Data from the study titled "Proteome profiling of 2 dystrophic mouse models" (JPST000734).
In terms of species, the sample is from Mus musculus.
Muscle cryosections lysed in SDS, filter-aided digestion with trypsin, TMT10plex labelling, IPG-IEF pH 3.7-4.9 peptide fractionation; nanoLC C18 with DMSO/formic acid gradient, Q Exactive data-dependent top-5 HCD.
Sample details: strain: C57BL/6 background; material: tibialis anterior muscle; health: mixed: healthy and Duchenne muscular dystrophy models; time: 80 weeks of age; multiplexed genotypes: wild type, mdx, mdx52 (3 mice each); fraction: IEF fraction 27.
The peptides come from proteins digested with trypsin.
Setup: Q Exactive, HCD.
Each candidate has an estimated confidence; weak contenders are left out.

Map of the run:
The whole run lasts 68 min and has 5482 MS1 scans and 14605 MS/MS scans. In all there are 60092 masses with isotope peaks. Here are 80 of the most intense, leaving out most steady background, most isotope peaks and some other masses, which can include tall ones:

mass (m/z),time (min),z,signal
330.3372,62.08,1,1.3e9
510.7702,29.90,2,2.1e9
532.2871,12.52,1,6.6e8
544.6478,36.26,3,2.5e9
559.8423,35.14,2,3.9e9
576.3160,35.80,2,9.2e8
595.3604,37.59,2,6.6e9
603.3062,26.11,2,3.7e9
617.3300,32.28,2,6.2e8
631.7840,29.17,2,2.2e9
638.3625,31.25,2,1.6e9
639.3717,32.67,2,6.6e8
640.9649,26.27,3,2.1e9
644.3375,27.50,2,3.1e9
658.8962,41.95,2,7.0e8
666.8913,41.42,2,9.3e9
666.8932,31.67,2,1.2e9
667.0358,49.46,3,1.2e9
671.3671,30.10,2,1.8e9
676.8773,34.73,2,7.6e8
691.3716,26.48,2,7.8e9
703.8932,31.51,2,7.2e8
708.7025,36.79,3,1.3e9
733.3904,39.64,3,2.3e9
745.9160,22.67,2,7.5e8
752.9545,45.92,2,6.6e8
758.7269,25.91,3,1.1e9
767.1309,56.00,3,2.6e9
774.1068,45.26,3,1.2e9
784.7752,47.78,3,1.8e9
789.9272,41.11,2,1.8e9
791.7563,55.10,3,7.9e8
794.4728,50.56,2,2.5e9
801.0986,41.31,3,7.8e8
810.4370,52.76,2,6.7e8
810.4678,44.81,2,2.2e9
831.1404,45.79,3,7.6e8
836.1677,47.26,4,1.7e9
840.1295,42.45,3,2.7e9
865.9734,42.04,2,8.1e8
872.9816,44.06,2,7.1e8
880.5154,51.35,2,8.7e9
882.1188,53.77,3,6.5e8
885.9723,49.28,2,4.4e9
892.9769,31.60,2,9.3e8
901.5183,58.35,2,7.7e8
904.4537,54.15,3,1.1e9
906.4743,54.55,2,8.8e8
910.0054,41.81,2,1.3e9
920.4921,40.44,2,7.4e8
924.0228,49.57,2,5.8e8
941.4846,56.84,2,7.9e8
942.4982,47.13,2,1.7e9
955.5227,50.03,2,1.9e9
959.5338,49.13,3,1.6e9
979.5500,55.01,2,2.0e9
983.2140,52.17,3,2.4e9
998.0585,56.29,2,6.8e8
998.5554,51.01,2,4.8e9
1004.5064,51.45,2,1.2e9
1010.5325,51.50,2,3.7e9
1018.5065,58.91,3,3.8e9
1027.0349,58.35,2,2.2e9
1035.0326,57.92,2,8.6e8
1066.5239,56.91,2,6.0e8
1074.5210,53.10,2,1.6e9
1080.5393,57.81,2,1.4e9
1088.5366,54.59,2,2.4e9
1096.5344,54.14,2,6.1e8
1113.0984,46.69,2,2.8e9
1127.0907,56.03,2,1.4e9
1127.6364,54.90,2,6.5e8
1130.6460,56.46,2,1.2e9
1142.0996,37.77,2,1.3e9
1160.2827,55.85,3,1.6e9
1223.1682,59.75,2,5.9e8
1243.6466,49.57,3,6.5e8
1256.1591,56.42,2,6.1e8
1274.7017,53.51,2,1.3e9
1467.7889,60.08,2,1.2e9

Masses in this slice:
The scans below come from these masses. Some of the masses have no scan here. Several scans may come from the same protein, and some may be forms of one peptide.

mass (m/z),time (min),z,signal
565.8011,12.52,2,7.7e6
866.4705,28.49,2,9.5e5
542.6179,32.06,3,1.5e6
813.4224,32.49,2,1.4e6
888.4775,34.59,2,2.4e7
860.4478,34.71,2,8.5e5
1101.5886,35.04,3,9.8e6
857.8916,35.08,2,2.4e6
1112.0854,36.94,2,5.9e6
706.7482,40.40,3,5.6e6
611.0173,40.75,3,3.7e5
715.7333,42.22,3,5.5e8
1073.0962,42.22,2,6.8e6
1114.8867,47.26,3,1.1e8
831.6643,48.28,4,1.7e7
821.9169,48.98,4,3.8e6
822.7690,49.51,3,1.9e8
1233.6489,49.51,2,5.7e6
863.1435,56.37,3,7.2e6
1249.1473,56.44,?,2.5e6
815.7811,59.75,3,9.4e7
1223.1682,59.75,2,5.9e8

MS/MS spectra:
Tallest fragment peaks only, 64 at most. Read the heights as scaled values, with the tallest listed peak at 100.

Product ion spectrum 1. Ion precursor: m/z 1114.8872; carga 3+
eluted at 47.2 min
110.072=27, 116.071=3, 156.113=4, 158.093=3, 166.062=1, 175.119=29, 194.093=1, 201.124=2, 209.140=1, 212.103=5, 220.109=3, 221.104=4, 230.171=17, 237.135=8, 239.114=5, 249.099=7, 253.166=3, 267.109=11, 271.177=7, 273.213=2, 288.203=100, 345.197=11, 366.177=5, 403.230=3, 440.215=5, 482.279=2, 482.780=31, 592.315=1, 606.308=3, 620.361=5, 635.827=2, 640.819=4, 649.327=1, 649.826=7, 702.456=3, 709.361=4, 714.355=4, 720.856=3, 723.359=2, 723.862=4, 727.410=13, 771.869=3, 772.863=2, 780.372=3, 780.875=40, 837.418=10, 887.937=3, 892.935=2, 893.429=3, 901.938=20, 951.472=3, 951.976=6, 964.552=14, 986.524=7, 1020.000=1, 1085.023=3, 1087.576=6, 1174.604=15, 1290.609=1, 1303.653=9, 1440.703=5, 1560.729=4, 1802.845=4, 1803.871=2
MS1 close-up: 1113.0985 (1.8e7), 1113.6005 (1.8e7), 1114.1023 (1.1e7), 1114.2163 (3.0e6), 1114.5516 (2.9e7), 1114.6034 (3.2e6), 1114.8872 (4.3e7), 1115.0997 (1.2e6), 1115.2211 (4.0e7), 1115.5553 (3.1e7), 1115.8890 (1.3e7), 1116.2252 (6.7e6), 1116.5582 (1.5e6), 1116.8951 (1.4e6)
ID: (tmt)-DK(tmt)FDSC(cam)SFDLEVHESTGTTPNIDIR isolated at M+1 (99%)
What each peak is: 288.20 -> y2, 780.88 -> b9++, 482.78 -> b4++, 175.12 -> y1, 110.07 -> imm H, 901.94 -> b11++, 230.17 -> whole tag, 1174.60 -> y11, 964.55 -> b4, 727.41 -> y6, 267.11 -> internal-HE, 345.20 -> b1, 837.42 -> b10++, 1303.65 -> y12, 237.14 -> internal-VH, 986.52 -> y9, 649.83 -> b7++, 249.10 -> internal-HE-H2O, 271.18 -> y2-NH3, 951.98 -> b12++ iso1, 1087.58 -> y10, 212.10 -> internal-PN, 366.18 -> internal-EVH, 239.11 -> internal-HE-CO, 440.22 -> internal-PNID, 620.36 -> internal-K(tmt)FD, 1440.70 -> y13, 1560.73 -> b9, 640.82 -> b7-H2O++, 723.86 -> b8++ iso1, 714.36 -> b8-H2O++, 158.09 -> y1-NH3, 606.31 -> b6++, 403.23 -> y3, 720.86 -> y13++, 771.87 -> b9-H2O++, 951.47 -> b12++, 702.46 -> b2, 893.43 -> b11-NH3++, 723.36 -> b8++, 892.94 -> b11-H2O++, 209.14 -> internal-VH-CO, 1020.00 -> b13++

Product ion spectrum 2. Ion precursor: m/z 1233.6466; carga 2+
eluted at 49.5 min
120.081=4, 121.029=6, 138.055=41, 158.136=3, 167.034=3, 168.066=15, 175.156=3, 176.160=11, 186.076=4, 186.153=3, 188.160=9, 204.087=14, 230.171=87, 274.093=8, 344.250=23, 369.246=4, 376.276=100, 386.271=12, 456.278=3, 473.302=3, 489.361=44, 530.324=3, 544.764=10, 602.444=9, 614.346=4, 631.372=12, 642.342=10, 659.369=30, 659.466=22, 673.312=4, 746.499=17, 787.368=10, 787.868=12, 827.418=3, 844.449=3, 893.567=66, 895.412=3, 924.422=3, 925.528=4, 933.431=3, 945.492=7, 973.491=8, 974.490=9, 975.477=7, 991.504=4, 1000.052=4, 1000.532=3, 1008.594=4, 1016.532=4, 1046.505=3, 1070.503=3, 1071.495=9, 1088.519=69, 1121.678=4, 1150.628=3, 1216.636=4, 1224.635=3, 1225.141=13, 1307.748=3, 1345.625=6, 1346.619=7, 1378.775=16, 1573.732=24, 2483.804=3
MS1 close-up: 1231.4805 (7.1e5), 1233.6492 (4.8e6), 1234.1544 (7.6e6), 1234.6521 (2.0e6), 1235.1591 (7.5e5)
ID: (tmt)-RSGEGQEDAGELDFSGLLK(tmt) (99%)
What each peak is: 376.28 -> y1, 230.17 -> whole tag, 1088.52 -> b8, 893.57 -> y6, 489.36 -> y2, 659.37 -> b4, 1573.73 -> b13, 659.47 -> y4, 746.50 -> y5, 1378.78 -> y11, 1225.14 -> parent-NH3++, 631.37 -> a4, 386.27 -> b1, 787.87 -> b13++ iso1, 642.34 -> b4-NH3, 787.37 -> b13++, 602.44 -> y3, 1071.50 -> b8-NH3, 974.49 -> b7 iso1, 973.49 -> b7, 1346.62 -> b11 iso1, 945.49 -> a7, 1345.63 -> b11, 673.31 -> b11++, 1008.59 -> y7, 1121.68 -> y8, 120.08 -> imm F, 844.45 -> b6, 530.32 -> b3, 1070.50 -> b8-H2O, 1224.64 -> parent-H2O++, 1307.75 -> y10, 924.42 -> b16-NH3++, 827.42 -> b6-NH3, 456.28 -> b2-NH3, 473.30 -> b2, 895.41 -> b15-H2O++

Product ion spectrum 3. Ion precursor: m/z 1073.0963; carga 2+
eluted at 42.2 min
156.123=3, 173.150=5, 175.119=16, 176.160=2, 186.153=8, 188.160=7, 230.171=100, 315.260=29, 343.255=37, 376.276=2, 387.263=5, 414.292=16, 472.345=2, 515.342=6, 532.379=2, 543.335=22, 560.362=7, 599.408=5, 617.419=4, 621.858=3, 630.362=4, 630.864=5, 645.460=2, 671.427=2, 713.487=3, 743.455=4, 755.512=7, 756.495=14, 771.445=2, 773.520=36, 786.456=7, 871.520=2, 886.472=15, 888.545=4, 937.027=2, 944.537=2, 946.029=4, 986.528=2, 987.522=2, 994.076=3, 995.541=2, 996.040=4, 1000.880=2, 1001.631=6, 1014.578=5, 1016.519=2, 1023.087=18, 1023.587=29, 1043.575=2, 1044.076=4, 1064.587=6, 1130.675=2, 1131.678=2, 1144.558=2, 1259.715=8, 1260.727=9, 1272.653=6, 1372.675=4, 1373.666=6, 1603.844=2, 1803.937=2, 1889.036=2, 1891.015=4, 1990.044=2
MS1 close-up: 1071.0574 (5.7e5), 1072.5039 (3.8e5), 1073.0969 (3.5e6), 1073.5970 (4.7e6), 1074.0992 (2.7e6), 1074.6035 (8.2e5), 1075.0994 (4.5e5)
ID: (tmt)-IAEK(succ)DEEIDQLK(tmt)R (90%)
What each peak is: 230.17 -> whole tag, 343.26 -> b1, 773.52 -> y4, 315.26 -> a1, 543.34 -> b3, 414.29 -> b2, 175.12 -> y1, 886.47 -> b5, 756.50 -> y4-NH3, 1260.73 -> y8 iso1, 1259.72 -> y8, 755.51 -> y4-H2O, 1064.59 -> parent-NH3++, 1001.63 -> y6, 515.34 -> a3, 630.86 -> y8++ iso1, 599.41 -> internal-QLK(tmt), 630.36 -> y8++, 888.55 -> y5, 743.46 -> a4, 1372.68 -> b9, 771.45 -> b4, 645.46 -> y3, 1131.68 -> y7 iso1, 1130.68 -> y7, 1144.56 -> b7, 871.52 -> y5-NH3, 532.38 -> y2

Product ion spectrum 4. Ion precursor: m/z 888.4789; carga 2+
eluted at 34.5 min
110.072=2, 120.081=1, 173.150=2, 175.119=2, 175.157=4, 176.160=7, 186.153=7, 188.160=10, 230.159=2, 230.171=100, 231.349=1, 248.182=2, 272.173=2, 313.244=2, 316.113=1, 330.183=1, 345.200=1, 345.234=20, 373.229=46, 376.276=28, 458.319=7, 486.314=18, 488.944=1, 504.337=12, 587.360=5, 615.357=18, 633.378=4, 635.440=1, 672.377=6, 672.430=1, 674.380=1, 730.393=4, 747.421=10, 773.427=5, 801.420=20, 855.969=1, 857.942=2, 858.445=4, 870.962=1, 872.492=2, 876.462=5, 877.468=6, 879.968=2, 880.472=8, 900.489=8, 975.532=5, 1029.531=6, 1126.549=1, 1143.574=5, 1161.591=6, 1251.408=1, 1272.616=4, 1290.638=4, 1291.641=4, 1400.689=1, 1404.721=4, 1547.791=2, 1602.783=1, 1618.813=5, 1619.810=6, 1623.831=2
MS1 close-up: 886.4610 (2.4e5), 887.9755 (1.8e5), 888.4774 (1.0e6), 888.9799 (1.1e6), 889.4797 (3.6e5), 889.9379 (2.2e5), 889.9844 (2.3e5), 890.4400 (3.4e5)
ID: (tmt)-E(me)LEGEVENEQK(tmt) (90%)
What each peak is: 230.17 -> whole tag, 373.23 -> b1, 376.28 -> y1, 801.42 -> b5, 345.23 -> a1, 486.31 -> b2, 615.36 -> b3, 504.34 -> y2, 747.42 -> y4, 900.49 -> b6, 458.32 -> a2, 1161.59 -> y8, 1029.53 -> b7, 672.38 -> b4, 587.36 -> a3, 975.53 -> y6, 773.43 -> a5, 1143.57 -> b8, 876.46 -> y5, 858.45 -> y5-H2O, 730.39 -> y4-NH3, 633.38 -> y3, 1272.62 -> b9, 1291.64 -> y9 iso1, 1290.64 -> y9, 872.49 -> a6, 879.97 -> parent-NH3++, 1126.55 -> b8-NH3, 316.11 -> internal-EGE

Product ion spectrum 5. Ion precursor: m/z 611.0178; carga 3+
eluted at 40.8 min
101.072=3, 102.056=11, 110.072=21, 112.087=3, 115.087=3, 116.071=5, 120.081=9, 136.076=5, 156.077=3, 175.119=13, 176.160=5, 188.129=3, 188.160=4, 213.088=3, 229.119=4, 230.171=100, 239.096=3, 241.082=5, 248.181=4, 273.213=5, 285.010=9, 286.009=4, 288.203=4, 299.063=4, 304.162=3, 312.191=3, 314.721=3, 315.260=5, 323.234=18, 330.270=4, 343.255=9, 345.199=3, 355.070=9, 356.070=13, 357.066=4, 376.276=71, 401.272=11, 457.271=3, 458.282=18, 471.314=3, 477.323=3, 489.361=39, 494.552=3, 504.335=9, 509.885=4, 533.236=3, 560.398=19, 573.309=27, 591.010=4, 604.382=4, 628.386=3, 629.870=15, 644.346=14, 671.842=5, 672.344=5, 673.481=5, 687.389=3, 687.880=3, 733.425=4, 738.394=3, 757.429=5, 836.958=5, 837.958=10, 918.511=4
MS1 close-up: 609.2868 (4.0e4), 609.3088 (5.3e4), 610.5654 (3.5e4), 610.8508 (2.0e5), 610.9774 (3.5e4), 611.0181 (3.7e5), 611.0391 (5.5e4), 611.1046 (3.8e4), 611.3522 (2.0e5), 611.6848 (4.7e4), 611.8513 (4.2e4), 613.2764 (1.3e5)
ID: (tmt)-LDDALRGQEDLK(tmt) (99%)
What each peak is: 230.17 -> whole tag, 376.28 -> y1, 489.36 -> y2, 573.31 -> b3, 458.28 -> b2, 629.87 -> y9++, 644.35 -> b4, 102.06 -> imm E, 343.26 -> b1, 672.34 -> b10++ iso1, 757.43 -> b5, 315.26 -> a1, 671.84 -> b10++, 918.51 -> y6, 733.43 -> y4, 604.38 -> y3, 112.09 -> imm R-NH3, 687.39 -> y10++, 457.27 -> b6++, 101.07 -> imm Q

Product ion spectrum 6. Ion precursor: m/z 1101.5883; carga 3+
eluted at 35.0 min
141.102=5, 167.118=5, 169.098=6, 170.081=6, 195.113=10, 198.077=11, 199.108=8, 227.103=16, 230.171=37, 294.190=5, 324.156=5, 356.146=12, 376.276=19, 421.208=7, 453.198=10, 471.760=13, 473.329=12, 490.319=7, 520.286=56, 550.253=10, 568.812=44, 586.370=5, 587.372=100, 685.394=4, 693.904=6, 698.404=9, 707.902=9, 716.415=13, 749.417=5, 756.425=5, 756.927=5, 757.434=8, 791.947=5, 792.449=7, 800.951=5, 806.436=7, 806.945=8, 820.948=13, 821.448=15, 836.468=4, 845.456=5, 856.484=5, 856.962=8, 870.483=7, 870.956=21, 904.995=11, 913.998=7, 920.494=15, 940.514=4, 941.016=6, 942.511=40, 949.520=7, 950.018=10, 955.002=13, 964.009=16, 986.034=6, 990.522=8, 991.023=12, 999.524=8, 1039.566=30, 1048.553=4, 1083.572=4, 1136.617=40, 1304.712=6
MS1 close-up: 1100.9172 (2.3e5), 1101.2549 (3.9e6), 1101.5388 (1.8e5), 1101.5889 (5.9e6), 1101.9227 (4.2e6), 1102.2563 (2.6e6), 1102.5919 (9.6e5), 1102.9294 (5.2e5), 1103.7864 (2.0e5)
ID: (tmt)-PEPTK(succ)K(tmt)EENEVSAPAPPPEEPNK(tmt) isolated at M+1 (90%)
What each peak is: 587.37 -> y3, 520.29 -> y7++, 568.81 -> y8++, 1136.62 -> y8, 942.51 -> y6, 230.17 -> whole tag, 1039.57 -> y7, 870.96 -> b10++, 376.28 -> y1, 964.01 -> b12++, 227.10 -> internal-EP, 920.49 -> b11++, 716.42 -> y4, 955.00 -> b12-H2O++, 471.76 -> y6++, 991.02 -> b13-NH3++, 356.15 -> internal-PEE, 195.11 -> internal-PP, 550.25 -> internal-PPPEE, 453.20 -> internal-PPEE, 698.40 -> y4-H2O, 999.52 -> b13++, 199.11 -> internal-PT, 990.52 -> b13-H2O++, 806.44 -> b9++, 421.21 -> internal-PPPE, 490.32 -> y2, 169.10 -> internal-AP, 1304.71 -> y10, 749.42 -> b8++, 294.19 -> y3++, 167.12 -> internal-PP-CO, 845.46 -> y5, 324.16 -> internal-PPE, 141.10 -> internal-AP-CO, 1083.57 -> b15++

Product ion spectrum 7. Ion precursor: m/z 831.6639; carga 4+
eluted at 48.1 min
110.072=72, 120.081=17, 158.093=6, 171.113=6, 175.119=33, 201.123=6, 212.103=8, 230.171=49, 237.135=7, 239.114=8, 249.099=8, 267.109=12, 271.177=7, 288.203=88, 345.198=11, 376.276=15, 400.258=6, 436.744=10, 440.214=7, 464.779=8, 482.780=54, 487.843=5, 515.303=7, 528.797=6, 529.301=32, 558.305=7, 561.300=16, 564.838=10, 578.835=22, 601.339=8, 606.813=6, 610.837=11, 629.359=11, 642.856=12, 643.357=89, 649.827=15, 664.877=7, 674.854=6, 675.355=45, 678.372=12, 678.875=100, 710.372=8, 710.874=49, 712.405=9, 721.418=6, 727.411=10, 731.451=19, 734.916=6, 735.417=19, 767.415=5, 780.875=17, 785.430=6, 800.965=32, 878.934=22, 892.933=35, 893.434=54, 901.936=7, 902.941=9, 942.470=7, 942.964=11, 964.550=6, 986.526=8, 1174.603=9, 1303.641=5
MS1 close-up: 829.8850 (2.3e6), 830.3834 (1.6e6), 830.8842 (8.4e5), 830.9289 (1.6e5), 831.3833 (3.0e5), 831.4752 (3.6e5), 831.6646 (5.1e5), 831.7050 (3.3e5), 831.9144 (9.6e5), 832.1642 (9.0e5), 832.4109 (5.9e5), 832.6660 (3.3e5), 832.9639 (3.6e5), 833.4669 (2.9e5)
ID: (tmt)-DK(tmt)FDSC(cam)SFDLE(-h2o)VHESTGTTPNIDIR (65%); or (tmt)-DK(tmt)FDSC(cam)SFD(-h2o)LEVHESTGTTPNIDIR (20%); or another sequence or form (15%)
Too few site-determining ions to place the modification firmly.
What each peak is for the first candidate: 288.20 -> y2, 110.07 -> imm H, 482.78 -> b4++, 893.43 -> b11++ iso1, 230.17 -> whole tag, 892.93 -> b11++, 175.12 -> y1, 780.88 -> b9++, 120.08 -> imm F, 649.83 -> b7++, 942.96 -> b12++ iso1, 345.20 -> b1, 727.41 -> y6, 1174.60 -> y11, 986.53 -> y9, 440.21 -> internal-PNID, 271.18 -> y2-NH3, 942.47 -> b12++, 158.09 -> y1-NH3, 964.55 -> b4, 1303.64 -> y12

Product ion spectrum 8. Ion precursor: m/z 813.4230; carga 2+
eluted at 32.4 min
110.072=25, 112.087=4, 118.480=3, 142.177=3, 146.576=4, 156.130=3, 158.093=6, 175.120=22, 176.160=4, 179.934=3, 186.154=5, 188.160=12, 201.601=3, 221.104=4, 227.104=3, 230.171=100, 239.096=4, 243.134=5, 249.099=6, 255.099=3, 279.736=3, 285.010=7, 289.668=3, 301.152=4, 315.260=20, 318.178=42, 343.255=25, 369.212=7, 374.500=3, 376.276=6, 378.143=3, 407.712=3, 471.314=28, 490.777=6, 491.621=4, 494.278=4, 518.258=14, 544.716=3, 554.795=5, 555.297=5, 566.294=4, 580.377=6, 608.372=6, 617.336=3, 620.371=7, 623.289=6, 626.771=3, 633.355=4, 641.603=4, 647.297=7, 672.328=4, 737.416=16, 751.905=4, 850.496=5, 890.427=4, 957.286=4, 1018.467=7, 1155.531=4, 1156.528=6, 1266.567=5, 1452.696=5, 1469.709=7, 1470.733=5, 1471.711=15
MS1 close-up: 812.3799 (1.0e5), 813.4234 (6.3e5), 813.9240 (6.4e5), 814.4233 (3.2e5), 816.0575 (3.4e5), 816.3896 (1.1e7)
ID: (tmt)-IQHELEEAEE(me)R (45%); or (tmt)-LQHELEEAEE(me)R (45%)
Mass alone cannot separate the I and L versions.
What each peak is for the first candidate: 230.17 -> whole tag, 318.18 -> y2, 471.31 -> b2, 110.07 -> imm H, 343.26 -> b1, 175.12 -> y1, 315.26 -> a1, 737.42 -> b4, 518.26 -> y4, 647.30 -> y5, 1018.47 -> y8, 158.09 -> y1-NH3, 1156.53 -> y9 iso1, 608.37 -> b3, 580.38 -> a3, 1266.57 -> y10-NH3, 850.50 -> b5, 555.30 -> b7++ iso1, 243.13 -> internal-EL, 554.80 -> b7++, 301.15 -> y2-NH3, 112.09 -> imm R-NH3, 1155.53 -> y9

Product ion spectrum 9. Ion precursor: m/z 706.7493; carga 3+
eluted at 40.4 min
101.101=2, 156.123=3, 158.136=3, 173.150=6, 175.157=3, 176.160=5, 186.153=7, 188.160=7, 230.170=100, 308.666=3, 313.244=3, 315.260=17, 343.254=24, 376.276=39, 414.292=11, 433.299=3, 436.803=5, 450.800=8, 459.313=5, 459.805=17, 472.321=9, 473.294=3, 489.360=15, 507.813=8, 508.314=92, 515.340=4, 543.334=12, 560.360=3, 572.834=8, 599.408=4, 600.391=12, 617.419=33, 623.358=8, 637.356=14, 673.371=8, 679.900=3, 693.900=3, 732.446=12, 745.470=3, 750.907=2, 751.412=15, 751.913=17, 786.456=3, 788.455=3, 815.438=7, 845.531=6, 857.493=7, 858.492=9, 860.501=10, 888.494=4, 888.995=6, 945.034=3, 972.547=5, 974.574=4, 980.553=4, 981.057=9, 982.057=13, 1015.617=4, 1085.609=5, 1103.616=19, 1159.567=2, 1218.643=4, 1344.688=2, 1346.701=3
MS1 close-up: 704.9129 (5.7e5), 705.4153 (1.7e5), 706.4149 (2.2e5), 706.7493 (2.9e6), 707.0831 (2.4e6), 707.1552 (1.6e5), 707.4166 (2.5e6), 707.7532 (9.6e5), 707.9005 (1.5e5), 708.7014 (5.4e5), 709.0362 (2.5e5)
Against scan 3, this peptide measures about 26.95 Da lighter. Recurring here: that scan's b1, b2 and b3.
ID: (tmt)-IAEK(tmt)DEEIDQLK(tmt) (99%)
What each peak is: 230.17 -> whole tag, 508.31 -> b5++, 376.28 -> y1, 617.42 -> y3, 343.25 -> b1, 1103.62 -> y7, 315.26 -> a1, 751.91 -> b9++ iso1, 489.36 -> y2, 751.41 -> b9++, 637.36 -> b7++, 600.39 -> y3-NH3, 543.33 -> b3, 732.45 -> y4, 414.29 -> b2, 450.80 -> b4++, 673.37 -> internal-AEK(tmt)D, 572.83 -> b6++, 815.44 -> b10++, 889.00 -> y11++ iso1, 845.53 -> y5, 1085.61 -> y7-H2O, 1015.62 -> b5, 599.41 -> y3-H2O, 888.49 -> y11++, 974.57 -> y6, 1218.64 -> y8, 515.34 -> a3, 788.46 -> y9++, 473.29 -> internal-K(tmt)D, 693.90 -> b8++

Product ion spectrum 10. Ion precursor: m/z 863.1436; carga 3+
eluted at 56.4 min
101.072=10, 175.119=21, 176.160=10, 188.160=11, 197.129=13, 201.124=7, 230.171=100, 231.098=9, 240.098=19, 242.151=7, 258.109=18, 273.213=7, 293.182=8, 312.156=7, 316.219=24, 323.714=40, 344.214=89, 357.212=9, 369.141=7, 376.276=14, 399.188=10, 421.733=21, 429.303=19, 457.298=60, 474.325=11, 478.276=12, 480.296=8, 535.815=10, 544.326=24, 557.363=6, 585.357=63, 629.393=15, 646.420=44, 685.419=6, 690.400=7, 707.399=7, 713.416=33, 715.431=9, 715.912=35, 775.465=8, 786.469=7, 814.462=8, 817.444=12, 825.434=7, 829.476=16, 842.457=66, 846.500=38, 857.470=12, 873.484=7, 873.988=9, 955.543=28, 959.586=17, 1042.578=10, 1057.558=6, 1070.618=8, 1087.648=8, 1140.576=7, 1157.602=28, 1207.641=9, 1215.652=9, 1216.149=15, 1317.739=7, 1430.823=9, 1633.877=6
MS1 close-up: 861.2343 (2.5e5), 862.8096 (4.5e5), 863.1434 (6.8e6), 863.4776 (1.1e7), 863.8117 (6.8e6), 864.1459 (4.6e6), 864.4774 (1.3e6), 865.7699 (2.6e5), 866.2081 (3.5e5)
ID: (tmt)-NLQQEISDLTEQIAEGGK(tmt)R (99%)
What each peak is: 230.17 -> whole tag, 344.21 -> b1, 842.46 -> b5, 585.36 -> b3, 457.30 -> b2, 646.42 -> y4, 323.71 -> y4++, 846.50 -> y6, 715.91 -> y11++, 713.42 -> b4, 1157.60 -> b8, 955.54 -> b6, 316.22 -> a1, 544.33 -> y8++, 175.12 -> y1, 240.10 -> internal-QE-H2O, 429.30 -> a2, 258.11 -> internal-QE, 959.59 -> y7, 829.48 -> y6-NH3, 629.39 -> y4-NH3, 857.47 -> parent-NH3+++, 1042.58 -> b7, 535.82 -> y8-NH3++, 101.07 -> imm Q, 873.99 -> y14++ iso1, 231.10 -> internal-TE, 1430.82 -> y11, 1070.62 -> y8-NH3, 480.30 -> y7++, 814.46 -> a5, 1087.65 -> y8, 775.47 -> y5, 1317.74 -> y10, 242.15 -> internal-LQ, 825.43 -> b5-NH3, 1140.58 -> b8-NH3, 873.48 -> y14++, 707.40 -> y11-NH3++, 201.12 -> internal-IS, 557.36 -> a3, 1057.56 -> y17-NH3++, 685.42 -> a4

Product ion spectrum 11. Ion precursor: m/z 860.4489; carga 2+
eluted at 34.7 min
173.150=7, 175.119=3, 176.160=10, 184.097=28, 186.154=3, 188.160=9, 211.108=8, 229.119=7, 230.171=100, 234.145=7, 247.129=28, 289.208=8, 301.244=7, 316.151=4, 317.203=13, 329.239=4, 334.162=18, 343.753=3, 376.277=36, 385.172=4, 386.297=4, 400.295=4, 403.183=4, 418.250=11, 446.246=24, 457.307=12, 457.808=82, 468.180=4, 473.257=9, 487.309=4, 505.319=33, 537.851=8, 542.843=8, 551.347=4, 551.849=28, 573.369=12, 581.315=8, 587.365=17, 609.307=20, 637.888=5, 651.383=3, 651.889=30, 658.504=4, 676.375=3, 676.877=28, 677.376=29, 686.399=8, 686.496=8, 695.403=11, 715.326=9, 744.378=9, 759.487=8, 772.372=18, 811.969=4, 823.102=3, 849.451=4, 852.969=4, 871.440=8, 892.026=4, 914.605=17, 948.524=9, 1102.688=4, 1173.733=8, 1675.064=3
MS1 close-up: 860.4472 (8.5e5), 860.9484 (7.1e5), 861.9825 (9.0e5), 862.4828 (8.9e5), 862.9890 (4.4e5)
ID: (tmt)-SEYYVTAGDEK(tmt) (99%)
What each peak is: 230.17 -> whole tag, 376.28 -> y1, 505.32 -> y2, 446.25 -> b2, 609.31 -> b3, 772.37 -> b4, 317.20 -> b1, 418.25 -> a2, 744.38 -> a4, 948.52 -> y7, 871.44 -> b5, 289.21 -> a1, 581.32 -> a3, 849.45 -> y6, 487.31 -> y2-H2O

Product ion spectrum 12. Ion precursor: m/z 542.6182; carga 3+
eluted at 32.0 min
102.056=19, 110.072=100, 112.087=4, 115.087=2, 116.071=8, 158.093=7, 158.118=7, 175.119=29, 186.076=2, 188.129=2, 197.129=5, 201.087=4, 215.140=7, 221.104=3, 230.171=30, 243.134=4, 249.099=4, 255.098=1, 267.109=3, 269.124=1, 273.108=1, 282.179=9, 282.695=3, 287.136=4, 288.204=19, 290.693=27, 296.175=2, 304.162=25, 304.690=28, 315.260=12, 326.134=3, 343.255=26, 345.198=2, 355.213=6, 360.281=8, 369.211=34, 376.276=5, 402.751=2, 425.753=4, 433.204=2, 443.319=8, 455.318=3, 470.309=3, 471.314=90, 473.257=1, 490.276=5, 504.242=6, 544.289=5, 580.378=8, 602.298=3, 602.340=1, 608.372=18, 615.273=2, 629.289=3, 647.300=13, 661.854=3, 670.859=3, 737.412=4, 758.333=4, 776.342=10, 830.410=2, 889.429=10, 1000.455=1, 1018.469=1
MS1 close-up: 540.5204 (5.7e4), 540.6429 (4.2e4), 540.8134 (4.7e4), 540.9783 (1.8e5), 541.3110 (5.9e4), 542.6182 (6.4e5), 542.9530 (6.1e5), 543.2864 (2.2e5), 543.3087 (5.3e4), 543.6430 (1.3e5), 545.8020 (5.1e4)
ID: (tmt)-IQHELEE(me)AEER (45%); or (tmt)-LQHELEE(me)AEER (45%)
Mass alone cannot separate the I and L versions.
What each peak is for the first candidate: 110.07 -> imm H, 471.31 -> b2, 369.21 -> b4++, 230.17 -> whole tag, 175.12 -> y1, 304.69 -> b3++, 343.26 -> b1, 304.16 -> y2, 102.06 -> imm E, 608.37 -> b3, 647.30 -> y5, 315.26 -> a1, 889.43 -> y7, 776.34 -> y6, 443.32 -> a2, 580.38 -> a3, 158.09 -> y1-NH3, 215.14 -> internal-EL-CO, 504.24 -> y4, 490.28 -> b6++, 249.10 -> internal-HE-H2O, 758.33 -> y6-H2O, 243.13 -> internal-EL, 737.41 -> b4, 425.75 -> b5++, 201.09 -> internal-AE, 287.14 -> y2-NH3, 112.09 -> imm R-NH3, 629.29 -> y5-H2O, 267.11 -> internal-HE, 296.18 -> b3-NH3++, 433.20 -> y3, 255.10 -> internal-EE(me)-H2O, 273.11 -> internal-EE(me), 1000.46 -> y8-H2O, 1018.47 -> y8

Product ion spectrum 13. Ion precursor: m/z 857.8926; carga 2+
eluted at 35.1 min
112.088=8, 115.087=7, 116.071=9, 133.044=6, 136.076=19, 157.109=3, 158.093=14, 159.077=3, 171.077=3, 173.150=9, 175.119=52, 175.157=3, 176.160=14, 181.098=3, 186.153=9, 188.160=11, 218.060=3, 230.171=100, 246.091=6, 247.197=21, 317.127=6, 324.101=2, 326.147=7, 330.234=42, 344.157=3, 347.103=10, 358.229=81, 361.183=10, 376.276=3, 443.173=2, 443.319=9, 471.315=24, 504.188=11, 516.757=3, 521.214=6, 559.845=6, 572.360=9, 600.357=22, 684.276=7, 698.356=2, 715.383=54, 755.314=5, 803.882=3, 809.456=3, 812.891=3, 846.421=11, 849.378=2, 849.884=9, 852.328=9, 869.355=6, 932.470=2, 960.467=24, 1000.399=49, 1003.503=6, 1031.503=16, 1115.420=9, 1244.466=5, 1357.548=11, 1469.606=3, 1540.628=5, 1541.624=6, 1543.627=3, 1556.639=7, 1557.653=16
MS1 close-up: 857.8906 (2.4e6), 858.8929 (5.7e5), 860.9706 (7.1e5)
ID: (tmt)-QLEDMNAYC(cam)GER (99%)
What each peak is: 230.17 -> whole tag, 358.23 -> b1, 715.38 -> b4, 175.12 -> y1, 1000.40 -> y8, 330.23 -> a1, 471.32 -> b2, 960.47 -> b6, 600.36 -> b3, 136.08 -> imm Y, 1031.50 -> b7, 158.09 -> y1-NH3, 504.19 -> y4-NH3, 846.42 -> b5, 1357.55 -> y11, 347.10 -> internal-C(cam)GE, 361.18 -> y3, 443.32 -> a2, 852.33 -> y7-NH3, 1115.42 -> y9, 572.36 -> a3, 112.09 -> imm R-NH3, 684.28 -> y5, 133.04 -> imm C(cam), 869.36 -> y7, 317.13 -> internal-MNA, 1003.50 -> a7, 246.09 -> internal-MN, 521.21 -> y4, 755.31 -> y6, 1244.47 -> y10, 218.06 -> internal-C(cam)G, 157.11 -> y1-H2O, 344.16 -> y3-NH3, 932.47 -> a6, 849.38 -> parent-NH3++, 324.10 -> internal-YC(cam), 698.36 -> b4-NH3

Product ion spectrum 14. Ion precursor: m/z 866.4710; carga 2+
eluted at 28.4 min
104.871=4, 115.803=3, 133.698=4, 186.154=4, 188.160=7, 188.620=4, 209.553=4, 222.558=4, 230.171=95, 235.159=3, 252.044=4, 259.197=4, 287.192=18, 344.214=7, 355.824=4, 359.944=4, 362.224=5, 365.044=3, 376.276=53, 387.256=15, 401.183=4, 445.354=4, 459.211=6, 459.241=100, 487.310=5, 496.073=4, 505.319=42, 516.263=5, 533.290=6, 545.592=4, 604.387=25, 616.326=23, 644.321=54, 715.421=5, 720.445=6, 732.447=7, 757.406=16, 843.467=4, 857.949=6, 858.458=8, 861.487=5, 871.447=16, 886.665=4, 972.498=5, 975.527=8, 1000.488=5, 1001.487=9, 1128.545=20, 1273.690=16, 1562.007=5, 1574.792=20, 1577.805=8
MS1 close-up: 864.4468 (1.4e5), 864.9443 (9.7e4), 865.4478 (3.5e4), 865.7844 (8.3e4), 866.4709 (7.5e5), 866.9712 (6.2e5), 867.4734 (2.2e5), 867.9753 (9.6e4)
ID: (tmt)-GGDGQINEQVEK(tmt) (99%)
What each peak is: 459.24 -> b3, 230.17 -> whole tag, 644.32 -> b5, 376.28 -> y1, 505.32 -> y2, 604.39 -> y3, 616.33 -> a5, 1128.55 -> b9, 287.19 -> b1, 1273.69 -> y9, 757.41 -> b6, 871.45 -> b7, 975.53 -> y6, 344.21 -> b2, 732.45 -> y4, 857.95 -> parent-NH3++, 1000.49 -> b8, 972.50 -> a8, 516.26 -> b4, 861.49 -> y5, 487.31 -> y2-H2O, 715.42 -> y4-NH3, 259.20 -> a1

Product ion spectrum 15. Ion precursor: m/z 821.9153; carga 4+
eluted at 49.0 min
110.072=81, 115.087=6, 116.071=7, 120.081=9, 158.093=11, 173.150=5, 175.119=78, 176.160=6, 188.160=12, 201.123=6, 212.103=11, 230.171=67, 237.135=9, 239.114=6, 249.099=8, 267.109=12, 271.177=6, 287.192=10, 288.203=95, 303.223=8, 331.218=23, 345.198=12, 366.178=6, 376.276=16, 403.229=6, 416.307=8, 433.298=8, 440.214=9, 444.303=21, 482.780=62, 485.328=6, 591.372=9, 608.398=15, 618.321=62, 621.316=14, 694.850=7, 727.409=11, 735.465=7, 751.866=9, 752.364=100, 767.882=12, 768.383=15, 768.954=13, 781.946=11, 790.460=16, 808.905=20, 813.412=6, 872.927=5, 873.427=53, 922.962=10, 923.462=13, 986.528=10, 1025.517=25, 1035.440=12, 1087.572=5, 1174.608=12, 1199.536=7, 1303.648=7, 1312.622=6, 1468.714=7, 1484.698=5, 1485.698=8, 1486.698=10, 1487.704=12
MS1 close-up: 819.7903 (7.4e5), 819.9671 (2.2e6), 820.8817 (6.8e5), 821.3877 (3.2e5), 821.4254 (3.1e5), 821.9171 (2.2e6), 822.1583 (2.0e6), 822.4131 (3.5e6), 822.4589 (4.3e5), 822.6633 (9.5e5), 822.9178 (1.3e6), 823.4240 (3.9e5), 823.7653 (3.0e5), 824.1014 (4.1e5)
ID: (tmt)-DK(tmt)FDSCSFDLEVHESTGTTPNIDIR (90%)
What each peak is: 752.36 -> b9++, 288.20 -> y2, 110.07 -> imm H, 175.12 -> y1, 230.17 -> whole tag, 482.78 -> b4++, 873.43 -> b11++, 808.91 -> b10++, 621.32 -> b7++, 923.46 -> b12++ iso1, 345.20 -> b1, 1174.61 -> y11, 267.11 -> internal-HE, 1487.70 -> b9-NH3 iso1, 158.09 -> y1-NH3, 727.41 -> y6, 212.10 -> internal-PN, 922.96 -> b12++, 1486.70 -> b9-NH3, 986.53 -> y9, 237.14 -> internal-VH, 440.21 -> internal-PNID, 120.08 -> imm F, 249.10 -> internal-HE-H2O, 1485.70 -> b9-H2O, 694.85 -> b8++, 1303.65 -> y12, 271.18 -> y2-NH3, 239.11 -> internal-HE-CO, 366.18 -> internal-EVH, 403.23 -> y3, 1087.57 -> y10

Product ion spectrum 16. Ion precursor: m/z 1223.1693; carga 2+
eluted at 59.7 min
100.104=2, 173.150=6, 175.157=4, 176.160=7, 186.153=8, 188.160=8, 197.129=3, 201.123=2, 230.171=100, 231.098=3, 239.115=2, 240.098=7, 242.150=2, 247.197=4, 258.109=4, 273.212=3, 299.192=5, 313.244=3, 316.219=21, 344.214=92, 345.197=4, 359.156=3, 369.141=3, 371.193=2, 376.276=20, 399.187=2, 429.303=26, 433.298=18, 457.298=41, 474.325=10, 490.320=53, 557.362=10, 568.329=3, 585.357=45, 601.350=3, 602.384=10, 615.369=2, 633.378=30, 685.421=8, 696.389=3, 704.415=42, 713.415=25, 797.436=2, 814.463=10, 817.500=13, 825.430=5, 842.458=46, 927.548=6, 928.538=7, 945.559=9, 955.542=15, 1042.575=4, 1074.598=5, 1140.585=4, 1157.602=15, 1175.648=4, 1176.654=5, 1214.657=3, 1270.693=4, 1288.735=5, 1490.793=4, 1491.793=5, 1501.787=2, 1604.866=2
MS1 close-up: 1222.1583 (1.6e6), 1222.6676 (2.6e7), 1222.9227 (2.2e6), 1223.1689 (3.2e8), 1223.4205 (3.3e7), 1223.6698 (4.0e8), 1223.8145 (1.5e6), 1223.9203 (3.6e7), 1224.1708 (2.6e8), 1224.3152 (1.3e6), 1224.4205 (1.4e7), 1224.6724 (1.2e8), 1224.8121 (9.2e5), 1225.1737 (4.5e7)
Against scan 10, this peptide measures about 142.08 Da lighter. The peaks in common include that scan's b1, b2, b3, b4, b5, b6, b7 and b8. Shifted by that mass: scan 10's y5 to 633.38 (y4 here), y6 to 704.42 (y5 here), y7 to 817.50 (y6 here), y8 to 945.56 (y7 here), y10 to 1175.65 (y9 here).
ID: (tmt)-NLQQEISDLTEQIAE(me)GGK(tmt) (90%)
What each peak is: 230.17 -> whole tag, 344.21 -> b1, 490.32 -> y3, 842.46 -> b5, 585.36 -> b3, 704.42 -> y5, 457.30 -> b2, 633.38 -> y4, 429.30 -> a2, 713.42 -> b4, 316.22 -> a1, 376.28 -> y1, 433.30 -> y2, 1157.60 -> b8, 955.54 -> b6, 817.50 -> y6, 814.46 -> a5, 557.36 -> a3, 945.56 -> y7, 685.42 -> a4, 240.10 -> internal-QE-H2O, 928.54 -> y7-NH3, 927.55 -> y7-H2O, 1288.74 -> y10, 1176.65 -> y9 iso1, 1491.79 -> y12 iso1, 1074.60 -> y8, 825.43 -> b5-NH3, 1042.58 -> b7, 258.11 -> internal-QE, 1490.79 -> y12, 1270.69 -> b9, 1175.65 -> y9, 1140.59 -> b8-NH3, 696.39 -> b4-NH3, 568.33 -> b3-NH3, 359.16 -> internal-TEQ, 231.10 -> internal-TE, 1214.66 -> parent-NH3++, 615.37 -> y4-H2O, 242.15 -> internal-LQ, 201.12 -> internal-IS, 371.19 -> internal-QEI

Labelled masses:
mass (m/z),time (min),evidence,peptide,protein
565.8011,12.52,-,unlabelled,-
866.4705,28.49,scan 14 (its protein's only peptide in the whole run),(tmt)-GGDGQINEQVEK(tmt),Pex14 (rests on one peptide)
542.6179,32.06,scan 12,(tmt)-IQHELEE(me)AEER (I or L uncertain),Myh1 (or a close relative)
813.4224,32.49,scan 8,(tmt)-IQHELEEAEE(me)R (I or L uncertain),Myh1 (or a close relative)
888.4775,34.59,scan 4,(tmt)-E(me)LEGEVENEQK(tmt),Myh1 (or a close relative)
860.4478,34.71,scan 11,(tmt)-SEYYVTAGDEK(tmt),Mybpc1
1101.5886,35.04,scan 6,(tmt)-PEPTK(succ)K(tmt)EENEVSAPAPPPEEPNK(tmt) isolated at M+1,Mybpc1
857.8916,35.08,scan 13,(tmt)-QLEDMNAYC(cam)GER,Mybpc1
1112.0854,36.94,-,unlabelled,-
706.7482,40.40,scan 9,(tmt)-IAEK(tmt)DEEIDQLK(tmt),Myh1 (or a close relative)
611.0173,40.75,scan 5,(tmt)-LDDALRGQEDLK(tmt),Myh1 (or a close relative)
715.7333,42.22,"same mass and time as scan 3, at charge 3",(tmt)-IAEK(succ)DEEIDQLK(tmt)R,Myh1 (or a close relative)
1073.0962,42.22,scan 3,(tmt)-IAEK(succ)DEEIDQLK(tmt)R,Myh1 (or a close relative)
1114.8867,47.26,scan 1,(tmt)-DK(tmt)FDSC(cam)SFDLEVHESTGTTPNIDIR isolated at M+1,Mybpc1
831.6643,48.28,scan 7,(tmt)-DK(tmt)FDSC(cam)SFDLE(-h2o)VHESTGTTPNIDIR (site uncertain),Mybpc1
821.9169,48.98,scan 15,(tmt)-DK(tmt)FDSCSFDLEVHESTGTTPNIDIR,Mybpc1
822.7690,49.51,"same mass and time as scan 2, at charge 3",(tmt)-RSGEGQEDAGELDFSGLLK(tmt),Mybpc1
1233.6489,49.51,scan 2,(tmt)-RSGEGQEDAGELDFSGLLK(tmt),Mybpc1
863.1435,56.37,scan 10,(tmt)-NLQQEISDLTEQIAEGGK(tmt)R,Myh1 (or a close relative)
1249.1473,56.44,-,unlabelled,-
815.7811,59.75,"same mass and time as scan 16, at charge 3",(tmt)-NLQQEISDLTEQIAE(me)GGK(tmt),Myh1 (or a close relative)
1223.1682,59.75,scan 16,(tmt)-NLQQEISDLTEQIAE(me)GGK(tmt),Myh1 (or a close relative)

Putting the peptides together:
- Scans 1, 2, 6, 7, 11, 13 and 15: 5 peptides of Myosin-binding protein C, slow-type (Mybpc1, Q6P6L5). These scans cover residues 2-24, 149-173, 178-196, 321-331 and 348-359 of its 1124 residues.
- Scans 3, 4, 5, 8, 9, 10, 12 and 16: 7 peptides of Myosin-1 (Myh1, Q5SX40). These scans cover residues 1511-1529, 1583-1595, 1664-1675, 1828-1838 and 1906-1916 of its 1942 residues. Each could also come from a close relative.